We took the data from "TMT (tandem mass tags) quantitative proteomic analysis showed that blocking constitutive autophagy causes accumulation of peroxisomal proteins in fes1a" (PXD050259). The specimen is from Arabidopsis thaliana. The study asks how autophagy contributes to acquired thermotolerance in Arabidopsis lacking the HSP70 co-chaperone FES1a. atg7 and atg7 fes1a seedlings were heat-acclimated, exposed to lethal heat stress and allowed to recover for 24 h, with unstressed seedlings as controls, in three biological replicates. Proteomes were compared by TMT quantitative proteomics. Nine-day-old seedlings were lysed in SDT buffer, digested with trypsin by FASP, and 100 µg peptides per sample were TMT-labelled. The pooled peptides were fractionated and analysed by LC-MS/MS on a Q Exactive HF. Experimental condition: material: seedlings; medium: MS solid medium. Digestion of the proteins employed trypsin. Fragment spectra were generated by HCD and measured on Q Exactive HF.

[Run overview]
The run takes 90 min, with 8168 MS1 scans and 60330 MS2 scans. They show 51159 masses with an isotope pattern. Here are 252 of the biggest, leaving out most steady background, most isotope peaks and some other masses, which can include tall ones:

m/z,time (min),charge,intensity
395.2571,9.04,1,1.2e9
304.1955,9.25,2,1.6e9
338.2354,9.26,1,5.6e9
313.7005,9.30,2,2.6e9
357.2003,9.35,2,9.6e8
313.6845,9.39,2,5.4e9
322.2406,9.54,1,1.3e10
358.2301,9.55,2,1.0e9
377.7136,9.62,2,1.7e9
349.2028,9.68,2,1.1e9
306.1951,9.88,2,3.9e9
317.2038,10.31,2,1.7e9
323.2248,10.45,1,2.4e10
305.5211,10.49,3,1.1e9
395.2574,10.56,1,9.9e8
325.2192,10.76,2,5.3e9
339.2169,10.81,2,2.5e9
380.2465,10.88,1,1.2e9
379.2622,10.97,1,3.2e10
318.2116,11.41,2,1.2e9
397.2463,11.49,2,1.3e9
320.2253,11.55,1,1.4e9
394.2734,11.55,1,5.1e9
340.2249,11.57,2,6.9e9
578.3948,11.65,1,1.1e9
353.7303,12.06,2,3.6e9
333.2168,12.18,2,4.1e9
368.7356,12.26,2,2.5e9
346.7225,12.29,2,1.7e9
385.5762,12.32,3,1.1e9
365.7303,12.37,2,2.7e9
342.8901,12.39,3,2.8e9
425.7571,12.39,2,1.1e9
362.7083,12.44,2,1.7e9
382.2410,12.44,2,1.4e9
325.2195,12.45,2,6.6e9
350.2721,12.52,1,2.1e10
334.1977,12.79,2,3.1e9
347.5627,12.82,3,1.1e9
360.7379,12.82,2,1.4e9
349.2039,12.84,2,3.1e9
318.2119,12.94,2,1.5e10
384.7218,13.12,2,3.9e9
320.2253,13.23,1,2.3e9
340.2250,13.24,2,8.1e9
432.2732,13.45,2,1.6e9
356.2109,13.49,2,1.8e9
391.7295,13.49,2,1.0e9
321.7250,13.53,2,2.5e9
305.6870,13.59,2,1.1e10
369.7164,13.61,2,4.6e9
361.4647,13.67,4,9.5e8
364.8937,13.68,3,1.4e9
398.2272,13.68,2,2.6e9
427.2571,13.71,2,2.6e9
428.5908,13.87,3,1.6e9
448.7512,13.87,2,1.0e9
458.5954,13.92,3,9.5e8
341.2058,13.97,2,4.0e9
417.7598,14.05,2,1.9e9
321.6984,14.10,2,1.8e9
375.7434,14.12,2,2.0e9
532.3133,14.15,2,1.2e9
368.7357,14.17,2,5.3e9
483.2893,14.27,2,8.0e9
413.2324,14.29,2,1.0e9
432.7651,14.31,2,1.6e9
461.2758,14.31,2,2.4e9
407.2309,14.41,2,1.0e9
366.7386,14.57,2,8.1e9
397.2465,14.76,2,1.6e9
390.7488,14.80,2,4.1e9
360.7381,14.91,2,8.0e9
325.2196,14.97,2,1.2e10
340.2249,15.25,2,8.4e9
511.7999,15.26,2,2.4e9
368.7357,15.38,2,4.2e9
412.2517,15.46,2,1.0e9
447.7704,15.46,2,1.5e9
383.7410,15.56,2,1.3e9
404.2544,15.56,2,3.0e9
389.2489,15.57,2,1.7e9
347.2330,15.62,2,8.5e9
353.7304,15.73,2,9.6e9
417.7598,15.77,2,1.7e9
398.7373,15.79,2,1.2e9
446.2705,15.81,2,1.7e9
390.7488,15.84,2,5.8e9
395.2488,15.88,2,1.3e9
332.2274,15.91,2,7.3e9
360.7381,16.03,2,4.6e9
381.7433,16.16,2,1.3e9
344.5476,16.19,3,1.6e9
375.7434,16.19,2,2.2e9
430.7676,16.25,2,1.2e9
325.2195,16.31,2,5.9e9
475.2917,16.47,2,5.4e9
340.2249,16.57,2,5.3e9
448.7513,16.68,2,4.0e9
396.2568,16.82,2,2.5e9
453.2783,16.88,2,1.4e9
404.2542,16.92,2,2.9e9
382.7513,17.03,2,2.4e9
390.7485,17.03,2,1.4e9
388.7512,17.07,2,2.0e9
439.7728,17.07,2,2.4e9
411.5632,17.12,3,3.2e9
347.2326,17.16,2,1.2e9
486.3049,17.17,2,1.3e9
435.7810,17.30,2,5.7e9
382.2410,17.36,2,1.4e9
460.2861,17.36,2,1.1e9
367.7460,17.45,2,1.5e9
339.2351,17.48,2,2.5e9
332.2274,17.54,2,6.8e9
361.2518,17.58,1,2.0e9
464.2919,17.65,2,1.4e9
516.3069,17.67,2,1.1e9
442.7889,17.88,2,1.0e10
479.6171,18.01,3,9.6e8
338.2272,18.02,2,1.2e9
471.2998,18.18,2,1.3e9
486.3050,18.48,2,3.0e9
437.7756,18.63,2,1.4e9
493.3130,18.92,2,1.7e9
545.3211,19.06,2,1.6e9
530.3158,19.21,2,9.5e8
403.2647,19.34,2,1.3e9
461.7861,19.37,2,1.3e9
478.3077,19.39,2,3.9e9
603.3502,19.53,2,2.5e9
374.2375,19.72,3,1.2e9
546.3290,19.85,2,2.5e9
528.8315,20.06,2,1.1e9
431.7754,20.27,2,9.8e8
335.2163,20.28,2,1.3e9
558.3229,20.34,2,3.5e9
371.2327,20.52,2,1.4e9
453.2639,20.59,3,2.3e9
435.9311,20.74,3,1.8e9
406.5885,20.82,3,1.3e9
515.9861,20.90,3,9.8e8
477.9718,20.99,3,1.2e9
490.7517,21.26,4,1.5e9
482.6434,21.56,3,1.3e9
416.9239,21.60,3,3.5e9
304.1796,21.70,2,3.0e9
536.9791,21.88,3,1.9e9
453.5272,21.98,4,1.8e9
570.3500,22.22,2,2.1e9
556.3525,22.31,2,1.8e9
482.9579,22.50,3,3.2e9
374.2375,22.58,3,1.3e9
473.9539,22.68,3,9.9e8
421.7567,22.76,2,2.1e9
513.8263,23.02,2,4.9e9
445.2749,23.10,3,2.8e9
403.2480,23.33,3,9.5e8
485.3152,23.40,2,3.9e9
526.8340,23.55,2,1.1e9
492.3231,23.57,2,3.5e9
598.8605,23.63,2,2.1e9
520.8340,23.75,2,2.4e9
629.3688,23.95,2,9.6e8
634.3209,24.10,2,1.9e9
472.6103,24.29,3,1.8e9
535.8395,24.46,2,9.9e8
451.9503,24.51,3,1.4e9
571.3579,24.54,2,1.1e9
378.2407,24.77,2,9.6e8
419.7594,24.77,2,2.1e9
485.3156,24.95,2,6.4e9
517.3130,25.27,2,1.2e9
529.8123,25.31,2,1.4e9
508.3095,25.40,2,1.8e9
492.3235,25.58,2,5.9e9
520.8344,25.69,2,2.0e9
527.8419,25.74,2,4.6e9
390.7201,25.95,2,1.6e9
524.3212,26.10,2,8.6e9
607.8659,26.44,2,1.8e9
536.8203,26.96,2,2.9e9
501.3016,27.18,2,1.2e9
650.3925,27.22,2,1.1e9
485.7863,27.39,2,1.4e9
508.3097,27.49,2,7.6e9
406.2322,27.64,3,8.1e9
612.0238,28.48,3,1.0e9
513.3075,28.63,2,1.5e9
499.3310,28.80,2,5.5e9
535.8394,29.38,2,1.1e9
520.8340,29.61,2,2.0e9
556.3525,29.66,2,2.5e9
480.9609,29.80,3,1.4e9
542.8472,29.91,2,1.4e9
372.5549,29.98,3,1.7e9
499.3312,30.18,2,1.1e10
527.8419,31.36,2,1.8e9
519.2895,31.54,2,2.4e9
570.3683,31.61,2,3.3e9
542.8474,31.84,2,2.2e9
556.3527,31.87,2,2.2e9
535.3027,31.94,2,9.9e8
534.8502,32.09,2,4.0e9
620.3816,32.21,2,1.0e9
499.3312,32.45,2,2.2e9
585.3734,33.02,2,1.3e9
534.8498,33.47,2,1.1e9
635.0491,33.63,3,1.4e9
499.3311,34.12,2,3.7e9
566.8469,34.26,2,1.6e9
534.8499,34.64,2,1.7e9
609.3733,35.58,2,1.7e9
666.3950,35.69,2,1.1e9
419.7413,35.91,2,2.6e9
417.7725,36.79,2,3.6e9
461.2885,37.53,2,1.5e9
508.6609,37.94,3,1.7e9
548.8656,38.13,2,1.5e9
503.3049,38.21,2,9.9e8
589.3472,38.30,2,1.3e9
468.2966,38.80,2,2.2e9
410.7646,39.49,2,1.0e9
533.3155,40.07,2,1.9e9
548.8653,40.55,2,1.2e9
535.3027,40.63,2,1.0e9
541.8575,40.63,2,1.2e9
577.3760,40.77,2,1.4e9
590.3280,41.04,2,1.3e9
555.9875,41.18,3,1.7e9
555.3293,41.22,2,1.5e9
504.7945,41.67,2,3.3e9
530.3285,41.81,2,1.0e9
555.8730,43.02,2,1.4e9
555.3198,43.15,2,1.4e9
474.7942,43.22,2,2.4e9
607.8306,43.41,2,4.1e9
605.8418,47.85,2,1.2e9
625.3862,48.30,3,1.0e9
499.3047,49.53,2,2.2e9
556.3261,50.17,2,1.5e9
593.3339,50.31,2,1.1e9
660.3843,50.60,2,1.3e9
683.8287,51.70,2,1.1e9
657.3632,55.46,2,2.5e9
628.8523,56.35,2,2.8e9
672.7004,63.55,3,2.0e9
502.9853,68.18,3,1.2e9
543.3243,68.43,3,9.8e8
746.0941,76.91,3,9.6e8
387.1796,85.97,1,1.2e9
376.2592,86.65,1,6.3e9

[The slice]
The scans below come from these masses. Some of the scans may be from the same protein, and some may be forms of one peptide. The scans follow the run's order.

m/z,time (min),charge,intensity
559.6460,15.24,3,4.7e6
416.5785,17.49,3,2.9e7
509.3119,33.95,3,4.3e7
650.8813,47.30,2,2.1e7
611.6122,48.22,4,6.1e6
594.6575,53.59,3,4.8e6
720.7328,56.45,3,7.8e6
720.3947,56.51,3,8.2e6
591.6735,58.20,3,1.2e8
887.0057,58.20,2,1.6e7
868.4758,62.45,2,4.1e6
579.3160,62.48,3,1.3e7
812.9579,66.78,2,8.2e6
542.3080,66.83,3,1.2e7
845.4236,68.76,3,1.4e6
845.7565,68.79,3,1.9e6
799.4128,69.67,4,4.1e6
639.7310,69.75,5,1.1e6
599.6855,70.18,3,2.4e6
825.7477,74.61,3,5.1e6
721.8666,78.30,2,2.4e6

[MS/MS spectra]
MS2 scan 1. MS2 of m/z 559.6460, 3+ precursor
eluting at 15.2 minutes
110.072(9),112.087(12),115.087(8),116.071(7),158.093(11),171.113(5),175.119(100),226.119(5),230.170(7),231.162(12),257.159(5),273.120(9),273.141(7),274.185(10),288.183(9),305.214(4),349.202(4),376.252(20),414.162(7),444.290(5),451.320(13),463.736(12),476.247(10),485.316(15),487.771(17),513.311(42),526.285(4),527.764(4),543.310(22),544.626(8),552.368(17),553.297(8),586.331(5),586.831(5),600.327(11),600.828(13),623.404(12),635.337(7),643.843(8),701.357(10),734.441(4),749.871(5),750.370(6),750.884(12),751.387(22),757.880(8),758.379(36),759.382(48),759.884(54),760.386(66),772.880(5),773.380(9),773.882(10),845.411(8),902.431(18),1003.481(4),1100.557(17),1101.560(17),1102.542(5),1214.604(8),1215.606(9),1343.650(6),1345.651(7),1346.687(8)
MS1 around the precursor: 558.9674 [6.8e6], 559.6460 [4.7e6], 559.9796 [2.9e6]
Best match: [TMTpro]-AHPSNDQATK[TMTpro]
Estimated probability: 0.99
Protein: Trafficking protein particle complex II-specific subunit 130 homolog (TRS130, F4K0C4)
Assigned peaks: 513.311 [b2], 376.252 [b1], 552.368 [y2], 485.316 [a2], 451.320 [y1], 623.404 [y3], 463.736 [b6 2+], 110.072 [H immonium], 257.159 [b2 2+], 527.764 [b7 2+], 349.202 [b4 2+], 734.441 [y4-NH3], 305.214 [whole tag]

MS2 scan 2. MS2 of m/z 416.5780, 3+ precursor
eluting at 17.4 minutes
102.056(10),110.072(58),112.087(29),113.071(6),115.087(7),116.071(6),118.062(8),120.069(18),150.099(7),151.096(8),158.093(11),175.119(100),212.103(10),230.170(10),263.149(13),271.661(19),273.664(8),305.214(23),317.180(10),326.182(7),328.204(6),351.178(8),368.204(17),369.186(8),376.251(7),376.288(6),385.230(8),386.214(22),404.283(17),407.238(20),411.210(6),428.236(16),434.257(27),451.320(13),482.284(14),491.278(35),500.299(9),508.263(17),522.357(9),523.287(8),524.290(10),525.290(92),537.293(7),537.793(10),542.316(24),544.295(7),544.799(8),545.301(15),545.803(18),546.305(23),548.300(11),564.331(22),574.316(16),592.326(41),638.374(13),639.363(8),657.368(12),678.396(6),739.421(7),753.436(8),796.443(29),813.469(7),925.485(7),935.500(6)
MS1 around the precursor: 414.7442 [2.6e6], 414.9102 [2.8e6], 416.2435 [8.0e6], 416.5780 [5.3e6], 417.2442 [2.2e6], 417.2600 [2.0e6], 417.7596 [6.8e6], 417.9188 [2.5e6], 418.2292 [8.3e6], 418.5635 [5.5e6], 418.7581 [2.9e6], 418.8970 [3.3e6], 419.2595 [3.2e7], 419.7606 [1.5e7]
Best match: [TMTpro]-EGTLPNRR selected as M+1
Estimated probability: 0.99
Protein: Pentatricopeptide repeat-containing protein At4g35850, mitochondrial (At4g35850, Q8VYR5)
Assigned peaks: 175.119 [y1], 525.290 [y4-NH3], 592.326 [b3], 491.278 [b2], 796.443 [y7-NH3], 112.087 [R-NH3 immonium], 434.257 [b1], 542.316 [y4], 305.214 [whole tag], 564.331 [a3], 407.238 [y7 2+], 271.661 [y4 2+], 368.204 [internal-PNR], 574.316 [b3-H2O], 428.236 [y3-NH3], 638.374 [y5-NH3], 263.149 [y4-NH3 2+], 158.093 [y1-NH3], 212.103 [internal-PN], 102.056 [E immonium], 739.421 [y6-NH3], 813.469 [y7], 328.204 [y5 2+]

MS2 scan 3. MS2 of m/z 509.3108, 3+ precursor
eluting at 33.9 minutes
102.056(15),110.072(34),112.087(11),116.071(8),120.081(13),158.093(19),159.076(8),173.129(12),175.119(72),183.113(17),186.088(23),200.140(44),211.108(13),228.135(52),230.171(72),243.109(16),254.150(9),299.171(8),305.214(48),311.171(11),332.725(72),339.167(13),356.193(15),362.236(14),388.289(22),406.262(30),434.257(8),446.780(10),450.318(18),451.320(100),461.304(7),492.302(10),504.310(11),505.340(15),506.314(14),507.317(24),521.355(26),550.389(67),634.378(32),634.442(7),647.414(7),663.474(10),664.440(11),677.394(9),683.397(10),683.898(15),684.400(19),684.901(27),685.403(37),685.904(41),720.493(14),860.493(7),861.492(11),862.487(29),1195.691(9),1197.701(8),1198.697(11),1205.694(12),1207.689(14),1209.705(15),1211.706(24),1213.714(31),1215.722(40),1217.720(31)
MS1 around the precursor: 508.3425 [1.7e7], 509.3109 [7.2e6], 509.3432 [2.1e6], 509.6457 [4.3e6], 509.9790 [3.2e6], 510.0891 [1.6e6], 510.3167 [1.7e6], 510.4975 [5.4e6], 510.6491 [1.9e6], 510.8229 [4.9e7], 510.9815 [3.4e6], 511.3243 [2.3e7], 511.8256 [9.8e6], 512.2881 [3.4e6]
Best match: [TMTpro]-TVELDGK[TMTpro]R
Estimated probability: 0.90
Protein: Ras-related protein RABE1d (RABE1D, Q9LZD4) (or a close relative)
Assigned peaks: 175.119 [y1], 332.725 [y3 2+], 305.214 [whole tag], 634.378 [b3], 406.262 [b1], 862.487 [b5], 158.093 [y1-NH3], 102.056 [E immonium], 112.087 [R-NH3 immonium], 664.440 [y3], 446.780 [y5 2+], 647.414 [y3-NH3]

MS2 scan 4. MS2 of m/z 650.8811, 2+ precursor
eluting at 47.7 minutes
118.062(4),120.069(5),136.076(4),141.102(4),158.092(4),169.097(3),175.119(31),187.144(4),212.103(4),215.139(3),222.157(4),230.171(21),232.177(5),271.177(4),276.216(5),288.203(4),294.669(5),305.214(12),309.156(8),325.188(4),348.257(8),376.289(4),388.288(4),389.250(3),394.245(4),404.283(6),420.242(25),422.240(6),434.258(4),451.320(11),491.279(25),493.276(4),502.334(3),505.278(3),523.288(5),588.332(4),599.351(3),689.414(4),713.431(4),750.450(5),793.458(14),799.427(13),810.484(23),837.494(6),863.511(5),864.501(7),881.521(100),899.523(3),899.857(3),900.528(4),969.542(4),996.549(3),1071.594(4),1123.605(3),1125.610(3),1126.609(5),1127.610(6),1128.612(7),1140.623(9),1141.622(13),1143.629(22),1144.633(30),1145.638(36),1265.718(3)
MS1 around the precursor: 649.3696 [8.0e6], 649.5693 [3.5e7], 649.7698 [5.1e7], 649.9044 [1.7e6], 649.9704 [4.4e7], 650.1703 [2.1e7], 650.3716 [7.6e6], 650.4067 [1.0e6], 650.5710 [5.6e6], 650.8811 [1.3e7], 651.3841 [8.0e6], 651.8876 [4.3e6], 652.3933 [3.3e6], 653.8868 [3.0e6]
Best match: [TMTpro]-DAPPNLTLR
Estimated probability: 0.99
Protein: Peroxidase 30 (PER30, Q9LSY7)
Assigned peaks: 881.521 [y8], 175.119 [y1], 420.242 [b1], 491.279 [b2], 810.484 [y7], 793.458 [y7-NH3], 799.427 [b5], 305.214 [whole tag], 309.156 [internal-PPN], 864.501 [y8-NH3], 422.240 [internal-PPNL], 863.511 [y8-H2O], 523.288 [internal-PPNLT], 212.103 [internal-PN], 158.092 [y1-NH3], 713.431 [y6], 288.203 [y2], 588.332 [b3], 325.188 [internal-PNL], 187.144 [internal-LT-CO], 141.102 [internal-AP-CO], 271.177 [y2-NH3], 389.250 [y3], 599.351 [y5-NH3], 169.097 [internal-AP], 502.334 [y4], 215.139 [internal-LT]

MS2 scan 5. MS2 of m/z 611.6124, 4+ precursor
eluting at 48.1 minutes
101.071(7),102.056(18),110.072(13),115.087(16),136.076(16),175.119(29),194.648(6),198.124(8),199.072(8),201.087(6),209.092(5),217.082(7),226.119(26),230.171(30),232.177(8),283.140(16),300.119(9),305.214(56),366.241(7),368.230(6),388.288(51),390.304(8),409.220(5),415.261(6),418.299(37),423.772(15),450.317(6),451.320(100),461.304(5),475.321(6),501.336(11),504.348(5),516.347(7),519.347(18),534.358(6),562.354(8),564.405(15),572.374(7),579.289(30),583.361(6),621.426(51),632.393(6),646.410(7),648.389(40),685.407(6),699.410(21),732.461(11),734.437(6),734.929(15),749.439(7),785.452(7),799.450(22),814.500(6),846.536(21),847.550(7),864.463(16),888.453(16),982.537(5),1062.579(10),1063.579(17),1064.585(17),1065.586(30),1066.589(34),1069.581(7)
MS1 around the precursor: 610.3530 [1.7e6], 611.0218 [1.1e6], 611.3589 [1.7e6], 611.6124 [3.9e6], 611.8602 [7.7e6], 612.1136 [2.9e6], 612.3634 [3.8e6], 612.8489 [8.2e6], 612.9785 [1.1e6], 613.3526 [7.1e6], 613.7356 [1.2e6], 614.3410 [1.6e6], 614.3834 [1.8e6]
Best match: [TMTpro]-LTETDTK[TMTpro]AEPQGIK[TMTpro]
Estimated probability: 0.99
Protein: Ras-related protein RABE1d (RABE1D, Q9LZD4)
Assigned peaks: 451.320 [y1], 305.214 [whole tag], 621.426 [y3], 648.389 [b3], 418.299 [b1], 226.119 [internal-PQ], 799.450 [b9 2+], 699.410 [b7 2+], 846.536 [y5], 519.347 [b2], 102.056 [E immonium], 864.463 [b5], 283.140 [internal-PQG], 423.772 [y5 2+], 564.405 [y2], 734.929 [b8 2+], 501.336 [b2-H2O], 732.461 [y4-NH3], 199.072 [internal-TD-H2O], 390.304 [a1], 198.124 [internal-PQ-CO], 516.347 [internal-TK[TMTpro]-H2O], 749.439 [b4], 101.071 [Q immonium], 217.082 [internal-TD], 415.261 [y5-NH3 2+], 734.437 [internal-TK[TMTpro]AE], 201.087 [internal-AE], 534.358 [internal-TK[TMTpro]], 504.348 [internal-K[TMTpro]A]

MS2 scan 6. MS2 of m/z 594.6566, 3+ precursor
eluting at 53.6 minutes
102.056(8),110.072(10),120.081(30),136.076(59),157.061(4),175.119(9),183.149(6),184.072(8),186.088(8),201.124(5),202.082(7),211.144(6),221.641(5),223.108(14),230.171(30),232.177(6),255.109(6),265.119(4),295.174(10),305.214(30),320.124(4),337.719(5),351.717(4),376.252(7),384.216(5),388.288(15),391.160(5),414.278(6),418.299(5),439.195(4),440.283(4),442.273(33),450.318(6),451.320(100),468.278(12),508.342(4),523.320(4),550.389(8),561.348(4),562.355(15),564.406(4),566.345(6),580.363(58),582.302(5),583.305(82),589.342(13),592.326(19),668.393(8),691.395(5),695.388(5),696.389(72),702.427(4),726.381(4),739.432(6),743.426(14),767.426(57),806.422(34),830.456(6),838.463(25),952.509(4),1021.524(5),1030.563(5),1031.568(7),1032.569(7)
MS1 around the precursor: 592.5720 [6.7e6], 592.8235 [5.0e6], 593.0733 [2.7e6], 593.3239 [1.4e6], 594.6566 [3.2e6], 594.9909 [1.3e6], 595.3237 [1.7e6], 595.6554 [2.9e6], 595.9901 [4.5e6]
Best match: [TMTpro]-YDLAANSYEK[TMTpro]
Estimated probability: 0.99
Protein: Trafficking protein particle complex II-specific subunit 130 homolog (TRS130, F4K0C4)
Assigned peaks: 451.320 [y1], 583.305 [b2], 696.389 [b3], 136.076 [Y immonium], 580.363 [y2], 767.426 [b4], 305.214 [whole tag], 838.463 [b5], 562.355 [y2-H2O], 743.426 [y3], 468.278 [b1], 186.088 [internal-AN], 668.393 [a3], 184.072 [internal-NS-H2O], 102.056 [E immonium], 202.082 [internal-NS], 830.456 [y4], 739.432 [a4], 1021.524 [b7-H2O], 440.283 [a1], 952.509 [b6]

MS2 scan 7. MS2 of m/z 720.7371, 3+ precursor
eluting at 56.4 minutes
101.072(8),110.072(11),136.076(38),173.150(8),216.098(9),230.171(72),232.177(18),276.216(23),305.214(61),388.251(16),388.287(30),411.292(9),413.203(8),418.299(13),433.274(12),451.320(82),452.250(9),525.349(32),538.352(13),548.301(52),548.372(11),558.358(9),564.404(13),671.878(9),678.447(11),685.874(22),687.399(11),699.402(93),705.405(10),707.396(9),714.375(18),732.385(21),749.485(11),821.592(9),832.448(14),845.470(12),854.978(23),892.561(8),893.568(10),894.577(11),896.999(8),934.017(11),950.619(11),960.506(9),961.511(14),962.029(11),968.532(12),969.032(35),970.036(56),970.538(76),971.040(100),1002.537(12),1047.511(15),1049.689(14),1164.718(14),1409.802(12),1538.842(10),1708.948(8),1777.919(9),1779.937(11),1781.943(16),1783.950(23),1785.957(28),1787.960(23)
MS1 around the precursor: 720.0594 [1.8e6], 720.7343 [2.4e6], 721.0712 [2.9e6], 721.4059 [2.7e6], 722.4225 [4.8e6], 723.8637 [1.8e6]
Best match: [TMTpro]-QDPSLDSQYAANLK[TMTpro] selected as M+2
Estimated probability: 0.90
Protein: Peroxidase 30 (PER30, Q9LSY7)
Assigned peaks: 451.320 [y1], 305.214 [whole tag], 548.301 [b2], 136.076 [Y immonium], 732.385 [b4], 564.404 [y2], 433.274 [b1], 845.470 [b5], 678.447 [y3], 749.485 [y4], 101.072 [Q immonium], 413.203 [internal-DPSL]

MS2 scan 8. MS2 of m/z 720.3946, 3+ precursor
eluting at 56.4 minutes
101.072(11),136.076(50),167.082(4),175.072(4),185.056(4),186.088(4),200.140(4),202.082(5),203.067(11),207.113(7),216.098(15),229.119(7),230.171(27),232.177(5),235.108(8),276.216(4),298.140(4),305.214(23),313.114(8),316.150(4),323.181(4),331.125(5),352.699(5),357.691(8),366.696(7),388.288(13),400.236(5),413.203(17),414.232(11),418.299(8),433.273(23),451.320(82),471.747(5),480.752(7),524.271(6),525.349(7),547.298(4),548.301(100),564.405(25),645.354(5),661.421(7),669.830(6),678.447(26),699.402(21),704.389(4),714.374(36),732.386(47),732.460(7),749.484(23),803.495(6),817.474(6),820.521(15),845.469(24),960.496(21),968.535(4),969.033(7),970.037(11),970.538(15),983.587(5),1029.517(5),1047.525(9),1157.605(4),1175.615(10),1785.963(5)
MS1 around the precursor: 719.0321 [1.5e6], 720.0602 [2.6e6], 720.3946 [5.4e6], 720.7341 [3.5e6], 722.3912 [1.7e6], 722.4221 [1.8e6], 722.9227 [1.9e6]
Best match: [TMTpro]-QDPSLDSQYAANLK[TMTpro] selected as M+1
Estimated probability: 0.99
Protein: Peroxidase 30 (PER30, Q9LSY7)
Assigned peaks: 548.301 [b2], 451.320 [y1], 136.076 [Y immonium], 732.386 [b4], 678.447 [y3], 564.405 [y2], 845.469 [b5], 749.484 [y4], 305.214 [whole tag], 433.273 [b1], 960.496 [b6], 413.203 [internal-DPSL], 216.098 [internal-SQ], 820.521 [y5], 203.067 [internal-DS], 101.072 [Q immonium], 1047.525 [b7], 235.108 [internal-YA], 313.114 [internal-DSQ-H2O], 229.119 [internal-LD], 207.113 [internal-YA-CO], 661.421 [y3-NH3], 732.460 [y4-NH3], 817.474 [a5], 803.495 [y5-NH3], 331.125 [internal-DSQ], 1029.517 [b7-H2O], 645.354 [b3], 983.587 [y6], 175.072 [internal-DS-CO], 185.056 [internal-DS-H2O], 186.088 [internal-AN], 298.140 [internal-SLD-H2O], 704.389 [a4], 316.150 [internal-SLD]

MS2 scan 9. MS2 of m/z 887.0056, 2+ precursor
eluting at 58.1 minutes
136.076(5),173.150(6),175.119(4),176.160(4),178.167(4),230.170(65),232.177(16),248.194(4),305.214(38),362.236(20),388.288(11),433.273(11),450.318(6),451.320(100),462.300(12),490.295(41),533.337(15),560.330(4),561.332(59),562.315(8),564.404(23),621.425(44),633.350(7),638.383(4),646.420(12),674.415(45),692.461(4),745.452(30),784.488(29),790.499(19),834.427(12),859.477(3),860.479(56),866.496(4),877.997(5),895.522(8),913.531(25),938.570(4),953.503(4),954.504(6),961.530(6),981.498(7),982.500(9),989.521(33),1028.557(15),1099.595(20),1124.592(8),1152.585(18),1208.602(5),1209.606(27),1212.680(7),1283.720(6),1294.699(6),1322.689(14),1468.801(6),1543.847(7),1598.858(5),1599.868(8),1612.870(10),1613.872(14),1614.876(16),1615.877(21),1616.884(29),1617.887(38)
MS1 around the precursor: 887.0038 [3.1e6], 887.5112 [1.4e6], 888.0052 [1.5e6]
Best match: [TMTpro]-GQALADEYGIK[TMTpro]
Estimated probability: 0.99
Protein: Ras-related protein RABE1d (RABE1D, Q9LZD4) (or a close relative)
Assigned peaks: 451.320 [y1], 561.332 [b3], 860.479 [b6], 674.415 [b4], 621.425 [y3], 490.295 [b2], 305.214 [whole tag], 989.521 [b7], 745.452 [b5], 784.488 [y4], 1209.606 [b9], 913.531 [y5], 564.404 [y2], 362.236 [b1], 1099.595 [y7], 1152.585 [b8], 1028.557 [y6], 533.337 [a3], 1322.689 [b10], 462.300 [a2], 646.420 [a4], 895.522 [y5-H2O], 1124.592 [a8], 1212.680 [y8], 633.350 [y9-H2O 2+], 961.530 [a7], 1294.699 [a10], 1283.720 [y9], 877.997 [parent-H2O 2+], 136.076 [Y immonium]

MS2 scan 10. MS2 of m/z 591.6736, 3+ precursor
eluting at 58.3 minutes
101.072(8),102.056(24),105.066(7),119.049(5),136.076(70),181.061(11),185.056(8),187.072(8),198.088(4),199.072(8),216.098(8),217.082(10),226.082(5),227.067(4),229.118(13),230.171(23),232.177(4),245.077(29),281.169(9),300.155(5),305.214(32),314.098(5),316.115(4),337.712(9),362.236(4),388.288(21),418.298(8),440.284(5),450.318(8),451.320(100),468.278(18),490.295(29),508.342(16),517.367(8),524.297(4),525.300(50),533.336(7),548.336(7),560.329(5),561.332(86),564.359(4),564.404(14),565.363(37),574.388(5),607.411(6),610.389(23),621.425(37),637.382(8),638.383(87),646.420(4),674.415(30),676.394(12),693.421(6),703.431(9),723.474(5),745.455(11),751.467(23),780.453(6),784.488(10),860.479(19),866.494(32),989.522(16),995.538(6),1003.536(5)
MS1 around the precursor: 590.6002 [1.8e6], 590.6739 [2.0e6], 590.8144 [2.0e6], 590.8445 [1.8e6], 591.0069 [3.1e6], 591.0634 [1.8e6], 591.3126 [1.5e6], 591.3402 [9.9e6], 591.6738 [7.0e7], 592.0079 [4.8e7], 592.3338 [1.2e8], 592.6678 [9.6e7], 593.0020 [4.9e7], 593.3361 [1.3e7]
Same neutral mass as scan 9, at another charge and at about the same time. The peaks in common include scan 9's b4, b5, b6, b7, y1, y2, y3 and y4.
Best match: [TMTpro]-GQALADEYGIK[TMTpro]
Estimated probability: 0.99
Protein: Ras-related protein RABE1d (RABE1D, Q9LZD4) (or a close relative)
Assigned peaks: 451.320 [y1], 561.332 [b3], 136.076 [Y immonium], 621.425 [y3], 305.214 [whole tag], 674.415 [b4], 490.295 [b2], 102.056 [E immonium], 860.479 [b6], 989.522 [b7], 564.404 [y2], 745.455 [b5], 784.488 [y4], 101.072 [Q immonium], 533.336 [a3], 300.155 [internal-LAD], 646.420 [a4], 362.236 [b1], 316.115 [internal-ADE]

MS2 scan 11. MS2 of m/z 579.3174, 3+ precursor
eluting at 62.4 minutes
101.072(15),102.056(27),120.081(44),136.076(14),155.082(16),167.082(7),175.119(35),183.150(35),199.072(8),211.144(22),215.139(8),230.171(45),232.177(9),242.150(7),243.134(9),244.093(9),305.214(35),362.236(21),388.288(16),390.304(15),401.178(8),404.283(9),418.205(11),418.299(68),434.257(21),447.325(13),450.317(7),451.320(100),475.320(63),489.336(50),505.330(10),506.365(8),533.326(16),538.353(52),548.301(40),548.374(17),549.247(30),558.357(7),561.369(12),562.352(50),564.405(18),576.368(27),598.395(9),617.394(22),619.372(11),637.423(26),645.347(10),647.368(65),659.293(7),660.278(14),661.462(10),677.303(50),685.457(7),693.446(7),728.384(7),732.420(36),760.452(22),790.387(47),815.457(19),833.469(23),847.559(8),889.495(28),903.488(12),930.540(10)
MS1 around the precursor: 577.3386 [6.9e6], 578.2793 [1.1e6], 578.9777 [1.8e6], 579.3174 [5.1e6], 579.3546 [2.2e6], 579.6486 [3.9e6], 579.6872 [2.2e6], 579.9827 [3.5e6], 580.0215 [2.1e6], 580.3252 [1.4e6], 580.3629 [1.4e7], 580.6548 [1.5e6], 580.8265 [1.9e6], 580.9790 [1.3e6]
Best match: [TMTpro]-IAQDTLIQMNER
Estimated probability: 0.99
Protein: Pentatricopeptide repeat-containing protein At4g35850, mitochondrial (At4g35850, Q8VYR5)
Assigned peaks: 418.299 [b1], 677.303 [y5], 489.336 [b2], 790.387 [y6], 732.420 [b4], 175.119 [y1], 305.214 [whole tag], 549.247 [y4], 102.056 [E immonium], 833.469 [b5], 617.394 [b3], 815.457 [b5-H2O], 390.304 [a1], 101.072 [Q immonium], 660.278 [y5-NH3], 418.205 [y3], 401.178 [y3-NH3], 659.293 [y5-H2O]

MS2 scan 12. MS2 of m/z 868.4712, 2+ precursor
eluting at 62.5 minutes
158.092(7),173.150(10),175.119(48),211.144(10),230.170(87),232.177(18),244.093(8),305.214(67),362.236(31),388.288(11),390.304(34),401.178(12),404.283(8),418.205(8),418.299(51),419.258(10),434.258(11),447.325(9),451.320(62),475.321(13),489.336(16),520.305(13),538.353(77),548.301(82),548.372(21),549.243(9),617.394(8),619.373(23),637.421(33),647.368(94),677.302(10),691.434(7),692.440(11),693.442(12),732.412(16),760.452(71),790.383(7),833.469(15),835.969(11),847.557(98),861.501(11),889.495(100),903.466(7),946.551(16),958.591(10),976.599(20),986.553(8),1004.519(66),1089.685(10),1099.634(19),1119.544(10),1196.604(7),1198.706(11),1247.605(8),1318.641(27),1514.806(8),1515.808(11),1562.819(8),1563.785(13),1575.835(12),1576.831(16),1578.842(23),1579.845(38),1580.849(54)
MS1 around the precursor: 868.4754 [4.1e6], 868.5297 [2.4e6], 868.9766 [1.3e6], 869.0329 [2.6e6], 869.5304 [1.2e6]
The same neutral mass as scan 11, in a different charge state and at about the same time. The peaks in common include scan 11's b2, b3, b5, y1, y3, y4, y5 and y6.
Best match: [TMTpro]-IAQDTLIQMNER
Estimated probability: 0.99
Protein: Pentatricopeptide repeat-containing protein At4g35850, mitochondrial (At4g35850, Q8VYR5)
Assigned peaks: 305.214 [whole tag], 1004.519 [y8], 418.299 [b1], 175.119 [y1], 390.304 [a1], 1318.641 [y11], 946.551 [b6], 489.336 [b2], 833.469 [b5], 401.178 [y3-NH3], 677.302 [y5], 1119.544 [y9], 549.243 [y4], 418.205 [y3], 1247.605 [y10], 617.394 [b3], 790.383 [y6], 158.092 [y1-NH3], 903.466 [y7]
Probably mixed in: [TMTpro]-GGEVIEPLVSK[TMTpro] [z=2] - 419.258 [b2], 451.320 [y1], 538.353 [y2], 548.301 [b3], 637.421 [y3], 647.368 [b4], 760.452 [b5], 847.557 [y5], 889.495 [b6], 976.599 [y6], 986.553 [b7], 1089.685 [y7], 1099.634 [b8], 1198.706 [b9]

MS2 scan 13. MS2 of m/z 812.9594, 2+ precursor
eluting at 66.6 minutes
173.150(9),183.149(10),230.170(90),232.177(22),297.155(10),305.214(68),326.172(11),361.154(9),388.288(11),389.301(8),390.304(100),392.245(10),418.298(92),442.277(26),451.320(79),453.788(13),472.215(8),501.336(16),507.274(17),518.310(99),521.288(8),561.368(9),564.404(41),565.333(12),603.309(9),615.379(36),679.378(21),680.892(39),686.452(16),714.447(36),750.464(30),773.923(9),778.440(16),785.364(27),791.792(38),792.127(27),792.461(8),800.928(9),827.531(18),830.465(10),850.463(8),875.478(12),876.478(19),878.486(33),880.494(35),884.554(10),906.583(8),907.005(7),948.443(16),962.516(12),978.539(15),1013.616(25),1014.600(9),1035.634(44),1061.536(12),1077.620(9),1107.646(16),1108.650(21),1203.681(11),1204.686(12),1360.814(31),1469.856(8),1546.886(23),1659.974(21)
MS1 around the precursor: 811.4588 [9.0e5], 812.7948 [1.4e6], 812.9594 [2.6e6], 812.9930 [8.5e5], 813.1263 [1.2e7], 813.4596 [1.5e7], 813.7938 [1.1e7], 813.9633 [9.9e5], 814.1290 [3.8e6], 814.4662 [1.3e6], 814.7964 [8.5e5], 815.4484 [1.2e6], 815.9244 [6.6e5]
Best match: [TMTpro]-SDYDYLIK[TMTpro]
Estimated probability: 0.90
Protein: Ras-related protein RABE1d (RABE1D, Q9LZD4) (or a close relative)
Assigned peaks: 451.320 [y1], 305.214 [whole tag], 564.404 [y2], 785.364 [b4], 507.274 [b2], 392.245 [b1]

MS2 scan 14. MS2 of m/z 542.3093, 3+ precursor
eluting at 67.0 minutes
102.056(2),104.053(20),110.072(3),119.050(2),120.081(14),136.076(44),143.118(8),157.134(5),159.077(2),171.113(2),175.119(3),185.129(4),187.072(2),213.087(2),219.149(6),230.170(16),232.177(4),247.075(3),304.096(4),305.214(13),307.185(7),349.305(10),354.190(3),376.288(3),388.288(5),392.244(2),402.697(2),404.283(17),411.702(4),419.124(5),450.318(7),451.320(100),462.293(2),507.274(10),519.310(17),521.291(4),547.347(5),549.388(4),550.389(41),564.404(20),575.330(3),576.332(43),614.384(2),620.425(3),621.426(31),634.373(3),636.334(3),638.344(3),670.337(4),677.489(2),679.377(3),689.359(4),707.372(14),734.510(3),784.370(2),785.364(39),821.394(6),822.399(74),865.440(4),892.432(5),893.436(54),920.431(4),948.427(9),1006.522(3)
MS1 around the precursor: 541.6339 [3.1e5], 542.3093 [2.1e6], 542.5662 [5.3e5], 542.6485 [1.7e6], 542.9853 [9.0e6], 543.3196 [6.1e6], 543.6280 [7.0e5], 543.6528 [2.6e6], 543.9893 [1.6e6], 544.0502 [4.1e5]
The same neutral mass as scan 13, in a different charge state and at about the same time. Shared peaks include scan 13's b1, b2, b4, y1 and y2.
Best match: [TMTpro]-SDYDYLIK[TMTpro]
Estimated probability: 0.99
Protein: Ras-related protein RABE1d (RABE1D, Q9LZD4) (or a close relative)
Assigned peaks: 451.320 [y1], 136.076 [Y immonium], 785.364 [b4], 564.404 [y2], 305.214 [whole tag], 507.274 [b2], 948.427 [b5], 920.431 [a5], 670.337 [b3], 392.244 [b1], 677.489 [y3]
Probably mixed in: [TMTpro]-VDGMDALAVK[TMTpro] [z=3] - 519.310 [b2], 550.389 [y2], 576.332 [b3], 621.426 [y3], 707.372 [b4], 734.510 [y4], 822.399 [b5], 893.436 [b6], 1006.522 [b7]

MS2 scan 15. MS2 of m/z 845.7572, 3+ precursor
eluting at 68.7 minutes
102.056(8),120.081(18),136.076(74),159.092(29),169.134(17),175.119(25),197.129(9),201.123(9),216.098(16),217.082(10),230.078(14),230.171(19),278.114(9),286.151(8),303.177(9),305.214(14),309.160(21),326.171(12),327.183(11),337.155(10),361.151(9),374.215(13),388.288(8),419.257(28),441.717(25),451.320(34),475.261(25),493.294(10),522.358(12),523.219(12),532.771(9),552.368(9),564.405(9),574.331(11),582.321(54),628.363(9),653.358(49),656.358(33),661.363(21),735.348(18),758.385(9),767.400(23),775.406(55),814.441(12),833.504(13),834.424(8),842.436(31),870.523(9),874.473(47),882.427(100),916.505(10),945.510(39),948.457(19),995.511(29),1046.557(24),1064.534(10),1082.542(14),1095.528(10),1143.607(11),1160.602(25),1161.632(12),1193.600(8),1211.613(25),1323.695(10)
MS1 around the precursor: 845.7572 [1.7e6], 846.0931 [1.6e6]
Best match: [TMTpro]-NYANDLSEYNTAVNSVTAQR selected as M+1
Estimated probability: 0.99
Protein: Pentatricopeptide repeat-containing protein At4g35850, mitochondrial (At4g35850, Q8VYR5)
Assigned peaks: 882.427 [b5], 136.076 [Y immonium], 775.406 [y7], 582.321 [b2], 653.358 [b3], 874.473 [y8], 945.510 [y9], 995.511 [b6], 419.257 [b1], 175.119 [y1], 1160.602 [y11], 475.261 [y4], 1046.557 [y10], 767.400 [b4], 661.363 [y6], 216.098 [internal-NT], 305.214 [whole tag], 1082.542 [b7], 230.078 [internal-ND], 374.215 [y3], 574.331 [y5], 217.082 [internal-SE], 1064.534 [b7-H2O], 201.123 [internal-LS], 758.385 [y7-NH3], 303.177 [y2], 278.114 [internal-YN], 102.056 [E immonium], 286.151 [y2-NH3]

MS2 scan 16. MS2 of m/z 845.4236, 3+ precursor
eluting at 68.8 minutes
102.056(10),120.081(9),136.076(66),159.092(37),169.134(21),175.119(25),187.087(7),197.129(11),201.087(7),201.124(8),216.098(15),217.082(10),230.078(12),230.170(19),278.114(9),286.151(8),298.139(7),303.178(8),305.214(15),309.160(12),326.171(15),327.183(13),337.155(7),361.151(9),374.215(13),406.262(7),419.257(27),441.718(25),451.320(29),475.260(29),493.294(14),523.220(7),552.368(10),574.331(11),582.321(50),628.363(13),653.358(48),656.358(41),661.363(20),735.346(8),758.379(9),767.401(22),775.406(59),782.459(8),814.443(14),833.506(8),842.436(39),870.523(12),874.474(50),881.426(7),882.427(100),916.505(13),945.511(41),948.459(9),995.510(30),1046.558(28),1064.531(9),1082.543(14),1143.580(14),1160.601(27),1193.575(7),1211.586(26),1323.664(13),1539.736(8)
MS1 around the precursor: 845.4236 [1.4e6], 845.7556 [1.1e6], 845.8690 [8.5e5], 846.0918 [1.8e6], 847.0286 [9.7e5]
Best match: [TMTpro]-NYANDLSEYNTAVNSVTAQR
Estimated probability: 0.99
Protein: Pentatricopeptide repeat-containing protein At4g35850, mitochondrial (At4g35850, Q8VYR5)
Assigned peaks: 882.427 [b5], 136.076 [Y immonium], 775.406 [y7], 582.321 [b2], 874.474 [y8], 653.358 [b3], 945.511 [y9], 995.510 [b6], 475.260 [y4], 1046.558 [y10], 1160.601 [y11], 419.257 [b1], 1211.586 [b8], 175.119 [y1], 767.401 [b4], 661.363 [y6], 305.214 [whole tag], 216.098 [internal-NT], 1082.543 [b7], 1143.580 [y11-NH3], 374.215 [y3], 1323.664 [y12], 230.078 [internal-ND], 574.331 [y5], 102.056 [E immonium], 217.082 [internal-SE], 278.114 [internal-YN], 758.379 [y7-NH3], 1064.531 [b7-H2O], 303.178 [y2], 201.124 [internal-LS], 1539.736 [y14], 286.151 [y2-NH3], 1193.575 [b8-H2O]

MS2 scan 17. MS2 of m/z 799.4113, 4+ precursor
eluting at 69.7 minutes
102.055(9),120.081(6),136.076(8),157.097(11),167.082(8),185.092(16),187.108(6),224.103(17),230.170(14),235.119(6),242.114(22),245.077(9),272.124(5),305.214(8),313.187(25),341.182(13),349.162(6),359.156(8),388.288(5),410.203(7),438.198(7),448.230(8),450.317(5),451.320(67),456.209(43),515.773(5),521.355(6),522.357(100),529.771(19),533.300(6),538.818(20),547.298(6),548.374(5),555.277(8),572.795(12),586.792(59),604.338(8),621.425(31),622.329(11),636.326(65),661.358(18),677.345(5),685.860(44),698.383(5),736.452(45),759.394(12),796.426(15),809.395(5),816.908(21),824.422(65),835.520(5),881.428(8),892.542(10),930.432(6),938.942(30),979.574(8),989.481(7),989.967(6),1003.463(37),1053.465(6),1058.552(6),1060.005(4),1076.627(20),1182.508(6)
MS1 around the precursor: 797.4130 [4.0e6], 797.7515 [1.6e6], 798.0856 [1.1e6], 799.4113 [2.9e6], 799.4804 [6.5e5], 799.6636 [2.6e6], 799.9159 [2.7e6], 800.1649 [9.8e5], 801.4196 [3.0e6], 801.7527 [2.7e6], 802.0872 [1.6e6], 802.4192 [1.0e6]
Best match: [TMTpro]-NNAGYPHNVVFDEDEIPSGVDVAK[TMTpro]
Estimated probability: 0.99
Protein: Plastocyanin major isoform, chloroplastic (DRT112, P42699)
Assigned peaks: 522.357 [y2], 451.320 [y1], 636.326 [b9 2+], 824.422 [b5], 586.792 [b8 2+], 736.452 [y4], 685.860 [b10 2+], 456.209 [internal-PSGVD], 1003.463 [b15 2+], 621.425 [y3], 938.942 [b14 2+], 313.187 [internal-NVV], 242.114 [internal-PSG], 816.908 [b12 2+], 1076.627 [y8], 538.818 [y8 2+], 529.771 [b7 2+], 661.358 [b4], 224.103 [internal-PSG-H2O], 185.092 [internal-PS], 796.426 [a5], 341.182 [internal-PSGV], 759.394 [b11 2+], 157.097 [internal-GV], 892.542 [y6], 245.077 [internal-DE], 102.055 [E immonium], 555.277 [internal-PSGVDV], 881.428 [b13 2+], 167.082 [internal-PS-H2O], 305.214 [whole tag], 136.076 [Y immonium], 979.574 [y7], 359.156 [internal-SGVD], 448.230 [internal-PHNV], 604.338 [b3], 547.298 [internal-PHNVV], 533.300 [b2], 349.162 [internal-PHN], 120.081 [F immonium], 930.432 [b14-NH3 2+], 235.119 [internal-PH], 835.520 [y5], 677.345 [b10-NH3 2+], 272.124 [internal-GVD], 1060.005 [b16 2+]

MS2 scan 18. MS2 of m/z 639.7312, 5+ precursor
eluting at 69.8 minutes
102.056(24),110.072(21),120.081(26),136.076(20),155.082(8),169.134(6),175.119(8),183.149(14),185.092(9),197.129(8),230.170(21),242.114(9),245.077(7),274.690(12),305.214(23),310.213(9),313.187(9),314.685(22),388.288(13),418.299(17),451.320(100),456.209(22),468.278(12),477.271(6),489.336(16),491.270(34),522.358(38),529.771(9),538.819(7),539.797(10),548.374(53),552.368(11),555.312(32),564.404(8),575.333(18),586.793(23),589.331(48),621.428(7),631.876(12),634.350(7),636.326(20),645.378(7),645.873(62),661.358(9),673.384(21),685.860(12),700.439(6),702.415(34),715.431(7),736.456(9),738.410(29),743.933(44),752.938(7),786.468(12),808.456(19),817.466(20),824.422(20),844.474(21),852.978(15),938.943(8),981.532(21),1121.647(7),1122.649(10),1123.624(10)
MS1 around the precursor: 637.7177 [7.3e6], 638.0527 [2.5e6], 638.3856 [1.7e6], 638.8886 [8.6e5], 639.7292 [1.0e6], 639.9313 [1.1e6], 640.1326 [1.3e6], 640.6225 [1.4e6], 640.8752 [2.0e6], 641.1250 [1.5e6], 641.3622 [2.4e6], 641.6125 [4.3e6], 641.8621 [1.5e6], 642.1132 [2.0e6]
The same neutral mass as scan 17, at another charge and at about the same time. The peaks in common include that scan's b9 2+, b10 2+, b14 2+, y1, y2, y3, y4 and y8 2+.
Best match: [TMTpro]-NNAGYPHNVVFDEDEIPSGVDVAK[TMTpro]
Estimated probability: 0.99
Protein: Plastocyanin major isoform, chloroplastic (DRT112, P42699)
Assigned peaks: 451.320 [y1], 522.358 [y2], 120.081 [F immonium], 102.056 [E immonium], 586.793 [b8 2+], 305.214 [whole tag], 456.209 [internal-PSGVD], 110.072 [H immonium], 824.422 [b5], 136.076 [Y immonium], 636.326 [b9 2+], 685.860 [b10 2+], 529.771 [b7 2+], 736.456 [y4], 661.358 [b4], 242.114 [internal-PSG], 313.187 [internal-NVV], 938.943 [b14 2+], 621.428 [y3], 538.819 [y8 2+]

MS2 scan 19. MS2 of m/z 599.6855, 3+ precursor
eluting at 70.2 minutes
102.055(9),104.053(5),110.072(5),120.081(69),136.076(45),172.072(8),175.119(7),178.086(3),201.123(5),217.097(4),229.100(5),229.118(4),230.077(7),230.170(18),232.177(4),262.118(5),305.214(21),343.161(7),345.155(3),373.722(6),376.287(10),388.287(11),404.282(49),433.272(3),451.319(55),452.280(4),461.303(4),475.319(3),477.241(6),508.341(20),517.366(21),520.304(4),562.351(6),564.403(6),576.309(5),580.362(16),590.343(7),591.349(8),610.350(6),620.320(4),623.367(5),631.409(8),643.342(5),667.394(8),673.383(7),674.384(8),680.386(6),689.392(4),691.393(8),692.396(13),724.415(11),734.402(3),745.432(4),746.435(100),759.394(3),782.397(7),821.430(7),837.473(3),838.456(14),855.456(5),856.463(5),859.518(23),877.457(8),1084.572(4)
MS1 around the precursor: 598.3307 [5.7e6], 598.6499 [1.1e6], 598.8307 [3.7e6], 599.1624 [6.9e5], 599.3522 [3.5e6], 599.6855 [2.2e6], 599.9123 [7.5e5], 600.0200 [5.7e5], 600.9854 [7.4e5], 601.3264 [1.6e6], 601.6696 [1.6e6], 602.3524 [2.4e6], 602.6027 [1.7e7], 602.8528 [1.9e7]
Best match: [TMTpro]-VINDLVNGSEK[TMTpro] selected as M+1
Estimated probability: 0.99
Protein: Peroxidase 30 (PER30, Q9LSY7)
Assigned peaks: 746.435 [b4], 451.319 [y1], 404.282 [b1], 859.518 [b5], 517.366 [b2], 305.214 [whole tag], 580.362 [y2], 838.456 [y5], 724.415 [y4], 376.287 [a1], 102.055 [E immonium], 631.409 [b3], 172.072 [internal-NG], 667.394 [y3], 230.077 [internal-ND], 343.161 [internal-IND], 821.430 [y5-NH3], 562.351 [y2-H2O], 201.123 [internal-DL-CO], 229.118 [internal-DL]

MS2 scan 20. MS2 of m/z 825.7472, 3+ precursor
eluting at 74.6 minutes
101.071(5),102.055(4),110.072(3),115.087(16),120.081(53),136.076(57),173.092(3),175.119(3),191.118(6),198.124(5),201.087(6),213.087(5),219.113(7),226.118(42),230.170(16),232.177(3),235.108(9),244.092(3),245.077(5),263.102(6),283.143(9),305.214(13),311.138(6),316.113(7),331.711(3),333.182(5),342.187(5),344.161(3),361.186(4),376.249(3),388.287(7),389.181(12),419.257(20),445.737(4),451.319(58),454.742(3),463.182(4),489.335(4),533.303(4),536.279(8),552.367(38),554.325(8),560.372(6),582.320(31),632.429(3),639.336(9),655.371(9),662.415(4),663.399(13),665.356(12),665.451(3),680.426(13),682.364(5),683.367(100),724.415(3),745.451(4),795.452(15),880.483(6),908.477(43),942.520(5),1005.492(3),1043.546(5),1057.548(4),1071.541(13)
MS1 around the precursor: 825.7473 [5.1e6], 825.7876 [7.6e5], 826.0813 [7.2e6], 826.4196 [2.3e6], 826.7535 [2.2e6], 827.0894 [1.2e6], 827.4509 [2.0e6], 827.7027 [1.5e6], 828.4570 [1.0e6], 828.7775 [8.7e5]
Best match: [TMTpro]-NYTPQYFAEDFDQTK[TMTpro]
Estimated probability: 0.99
Protein: Fructokinase-like 1, chloroplastic (FLN1, Q9M394)
Assigned peaks: 683.367 [b3], 451.319 [y1], 136.076 [Y immonium], 120.081 [F immonium], 908.477 [b5], 226.118 [internal-PQ], 552.367 [y2], 582.320 [b2], 419.257 [b1], 795.452 [y4], 663.399 [y3-NH3], 680.426 [y3], 1071.541 [b6], 305.214 [whole tag], 389.181 [internal-PQY], 665.356 [b3-H2O], 655.371 [a3], 235.108 [internal-DF-CO], 283.143 [internal-YF-CO], 554.325 [a2], 219.113 [internal-FA], 316.113 [internal-AED], 311.138 [internal-YF], 263.102 [internal-DF], 880.483 [a5], 191.118 [internal-FA-CO], 201.087 [internal-AE], 245.077 [internal-ED], 942.520 [y5], 101.071 [Q immonium], 198.124 [internal-PQ-CO], 1043.546 [a6], 1057.548 [y6], 463.182 [internal-FAED], 662.415 [y3-H2O], 102.055 [E immonium], 244.092 [internal-DQ], 173.092 [internal-AE-CO], 331.711 [y3-H2O 2+]

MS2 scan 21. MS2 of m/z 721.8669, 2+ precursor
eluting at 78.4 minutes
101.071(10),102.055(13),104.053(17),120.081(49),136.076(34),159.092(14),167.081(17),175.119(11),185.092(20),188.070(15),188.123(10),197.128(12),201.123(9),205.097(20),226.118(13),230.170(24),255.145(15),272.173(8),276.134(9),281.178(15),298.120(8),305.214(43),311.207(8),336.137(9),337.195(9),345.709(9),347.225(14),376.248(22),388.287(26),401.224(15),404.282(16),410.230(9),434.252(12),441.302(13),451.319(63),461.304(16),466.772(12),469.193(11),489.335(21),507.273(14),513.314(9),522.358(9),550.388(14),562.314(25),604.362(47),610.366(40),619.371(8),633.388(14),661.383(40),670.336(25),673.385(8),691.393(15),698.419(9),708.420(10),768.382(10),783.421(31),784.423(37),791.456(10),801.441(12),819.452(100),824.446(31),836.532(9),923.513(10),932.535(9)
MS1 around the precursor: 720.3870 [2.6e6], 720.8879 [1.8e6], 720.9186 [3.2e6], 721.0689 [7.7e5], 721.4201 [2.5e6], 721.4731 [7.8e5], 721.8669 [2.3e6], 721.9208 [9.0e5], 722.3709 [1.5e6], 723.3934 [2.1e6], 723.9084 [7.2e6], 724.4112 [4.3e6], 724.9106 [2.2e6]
Best match: [TMTpro]-EQVYVPSMW
Estimated probability: 0.85
Runners-up: another sequence or form (0.15)
Protein: Fructokinase-like 1, chloroplastic (FLN1, Q9M394)
Assigned peaks: 305.214 [whole tag], 661.383 [b3], 136.076 [Y immonium], 824.446 [b4], 562.314 [b2], 205.097 [y1], 104.053 [M immonium], 159.092 [W immonium], 633.388 [a3], 102.055 [E immonium], 434.252 [b1], 101.071 [Q immonium], 923.513 [b5], 336.137 [y2]

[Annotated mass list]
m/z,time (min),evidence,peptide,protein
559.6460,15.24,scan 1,[TMTpro]-AHPSNDQATK[TMTpro],TRS130
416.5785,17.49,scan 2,[TMTpro]-EGTLPNRR selected as M+1,At4g35850
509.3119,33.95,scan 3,[TMTpro]-TVELDGK[TMTpro]R,RABE1D (or a close relative)
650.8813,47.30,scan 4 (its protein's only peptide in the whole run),[TMTpro]-DAPPNLTLR,PER30 (rests on one peptide)
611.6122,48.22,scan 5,[TMTpro]-LTETDTK[TMTpro]AEPQGIK[TMTpro],RABE1D
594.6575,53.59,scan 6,[TMTpro]-YDLAANSYEK[TMTpro],TRS130
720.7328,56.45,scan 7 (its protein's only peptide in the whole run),[TMTpro]-QDPSLDSQYAANLK[TMTpro] selected as M+2,PER30 (rests on one peptide)
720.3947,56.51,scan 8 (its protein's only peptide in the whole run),[TMTpro]-QDPSLDSQYAANLK[TMTpro] selected as M+1,PER30 (rests on one peptide)
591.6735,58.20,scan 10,[TMTpro]-GQALADEYGIK[TMTpro],RABE1D (or a close relative)
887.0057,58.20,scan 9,[TMTpro]-GQALADEYGIK[TMTpro],RABE1D (or a close relative)
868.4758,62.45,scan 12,[TMTpro]-IAQDTLIQMNER,At4g35850
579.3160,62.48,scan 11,[TMTpro]-IAQDTLIQMNER,At4g35850
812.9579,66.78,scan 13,[TMTpro]-SDYDYLIK[TMTpro],RABE1D (or a close relative)
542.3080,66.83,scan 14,[TMTpro]-SDYDYLIK[TMTpro],RABE1D (or a close relative)
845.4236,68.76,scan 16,[TMTpro]-NYANDLSEYNTAVNSVTAQR,At4g35850
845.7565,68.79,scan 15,[TMTpro]-NYANDLSEYNTAVNSVTAQR selected as M+1,At4g35850
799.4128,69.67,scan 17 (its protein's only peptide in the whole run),[TMTpro]-NNAGYPHNVVFDEDEIPSGVDVAK[TMTpro],DRT112 (rests on one peptide)
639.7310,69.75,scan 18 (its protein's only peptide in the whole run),[TMTpro]-NNAGYPHNVVFDEDEIPSGVDVAK[TMTpro],DRT112 (rests on one peptide)
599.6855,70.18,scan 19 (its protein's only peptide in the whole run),[TMTpro]-VINDLVNGSEK[TMTpro] selected as M+1,PER30 (rests on one peptide)
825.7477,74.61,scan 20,[TMTpro]-NYTPQYFAEDFDQTK[TMTpro],FLN1
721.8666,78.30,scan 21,[TMTpro]-EQVYVPSMW,FLN1

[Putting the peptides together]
- Scans 1 and 6: 2 peptides of Trafficking protein particle complex II-specific subunit 130 homolog (TRS130, F4K0C4). These scans cover residues 130-139 and 605-614 of its 1259 residues.
- Scans 2, 11, 12, 15 and 16: 3 peptides of Pentatricopeptide repeat-containing protein At4g35850, mitochondrial (At4g35850, Q8VYR5). These scans cover residues 36-55, 347-358 and 437-444 of its 444 residues.
- Scans 3, 5, 9, 10, 13 and 14: 4 peptides of Ras-related protein RABE1d (RABE1D, Q9LZD4). These scans cover residues 10-17, 56-63, 144-154 and 181-194 of its 216 residues. 3 of the peptides could also come from a close relative.
- Scans 4, 7, 8 and 19: 3 peptides of Peroxidase 30 (PER30, Q9LSY7). These scans cover residues 92-100, 217-230 and 284-294 of its 329 residues.
- Scans 20 and 21: 2 peptides of Fructokinase-like 1, chloroplastic (FLN1, Q9M394). These scans cover residues 327-341 and 463-471 of its 471 residues.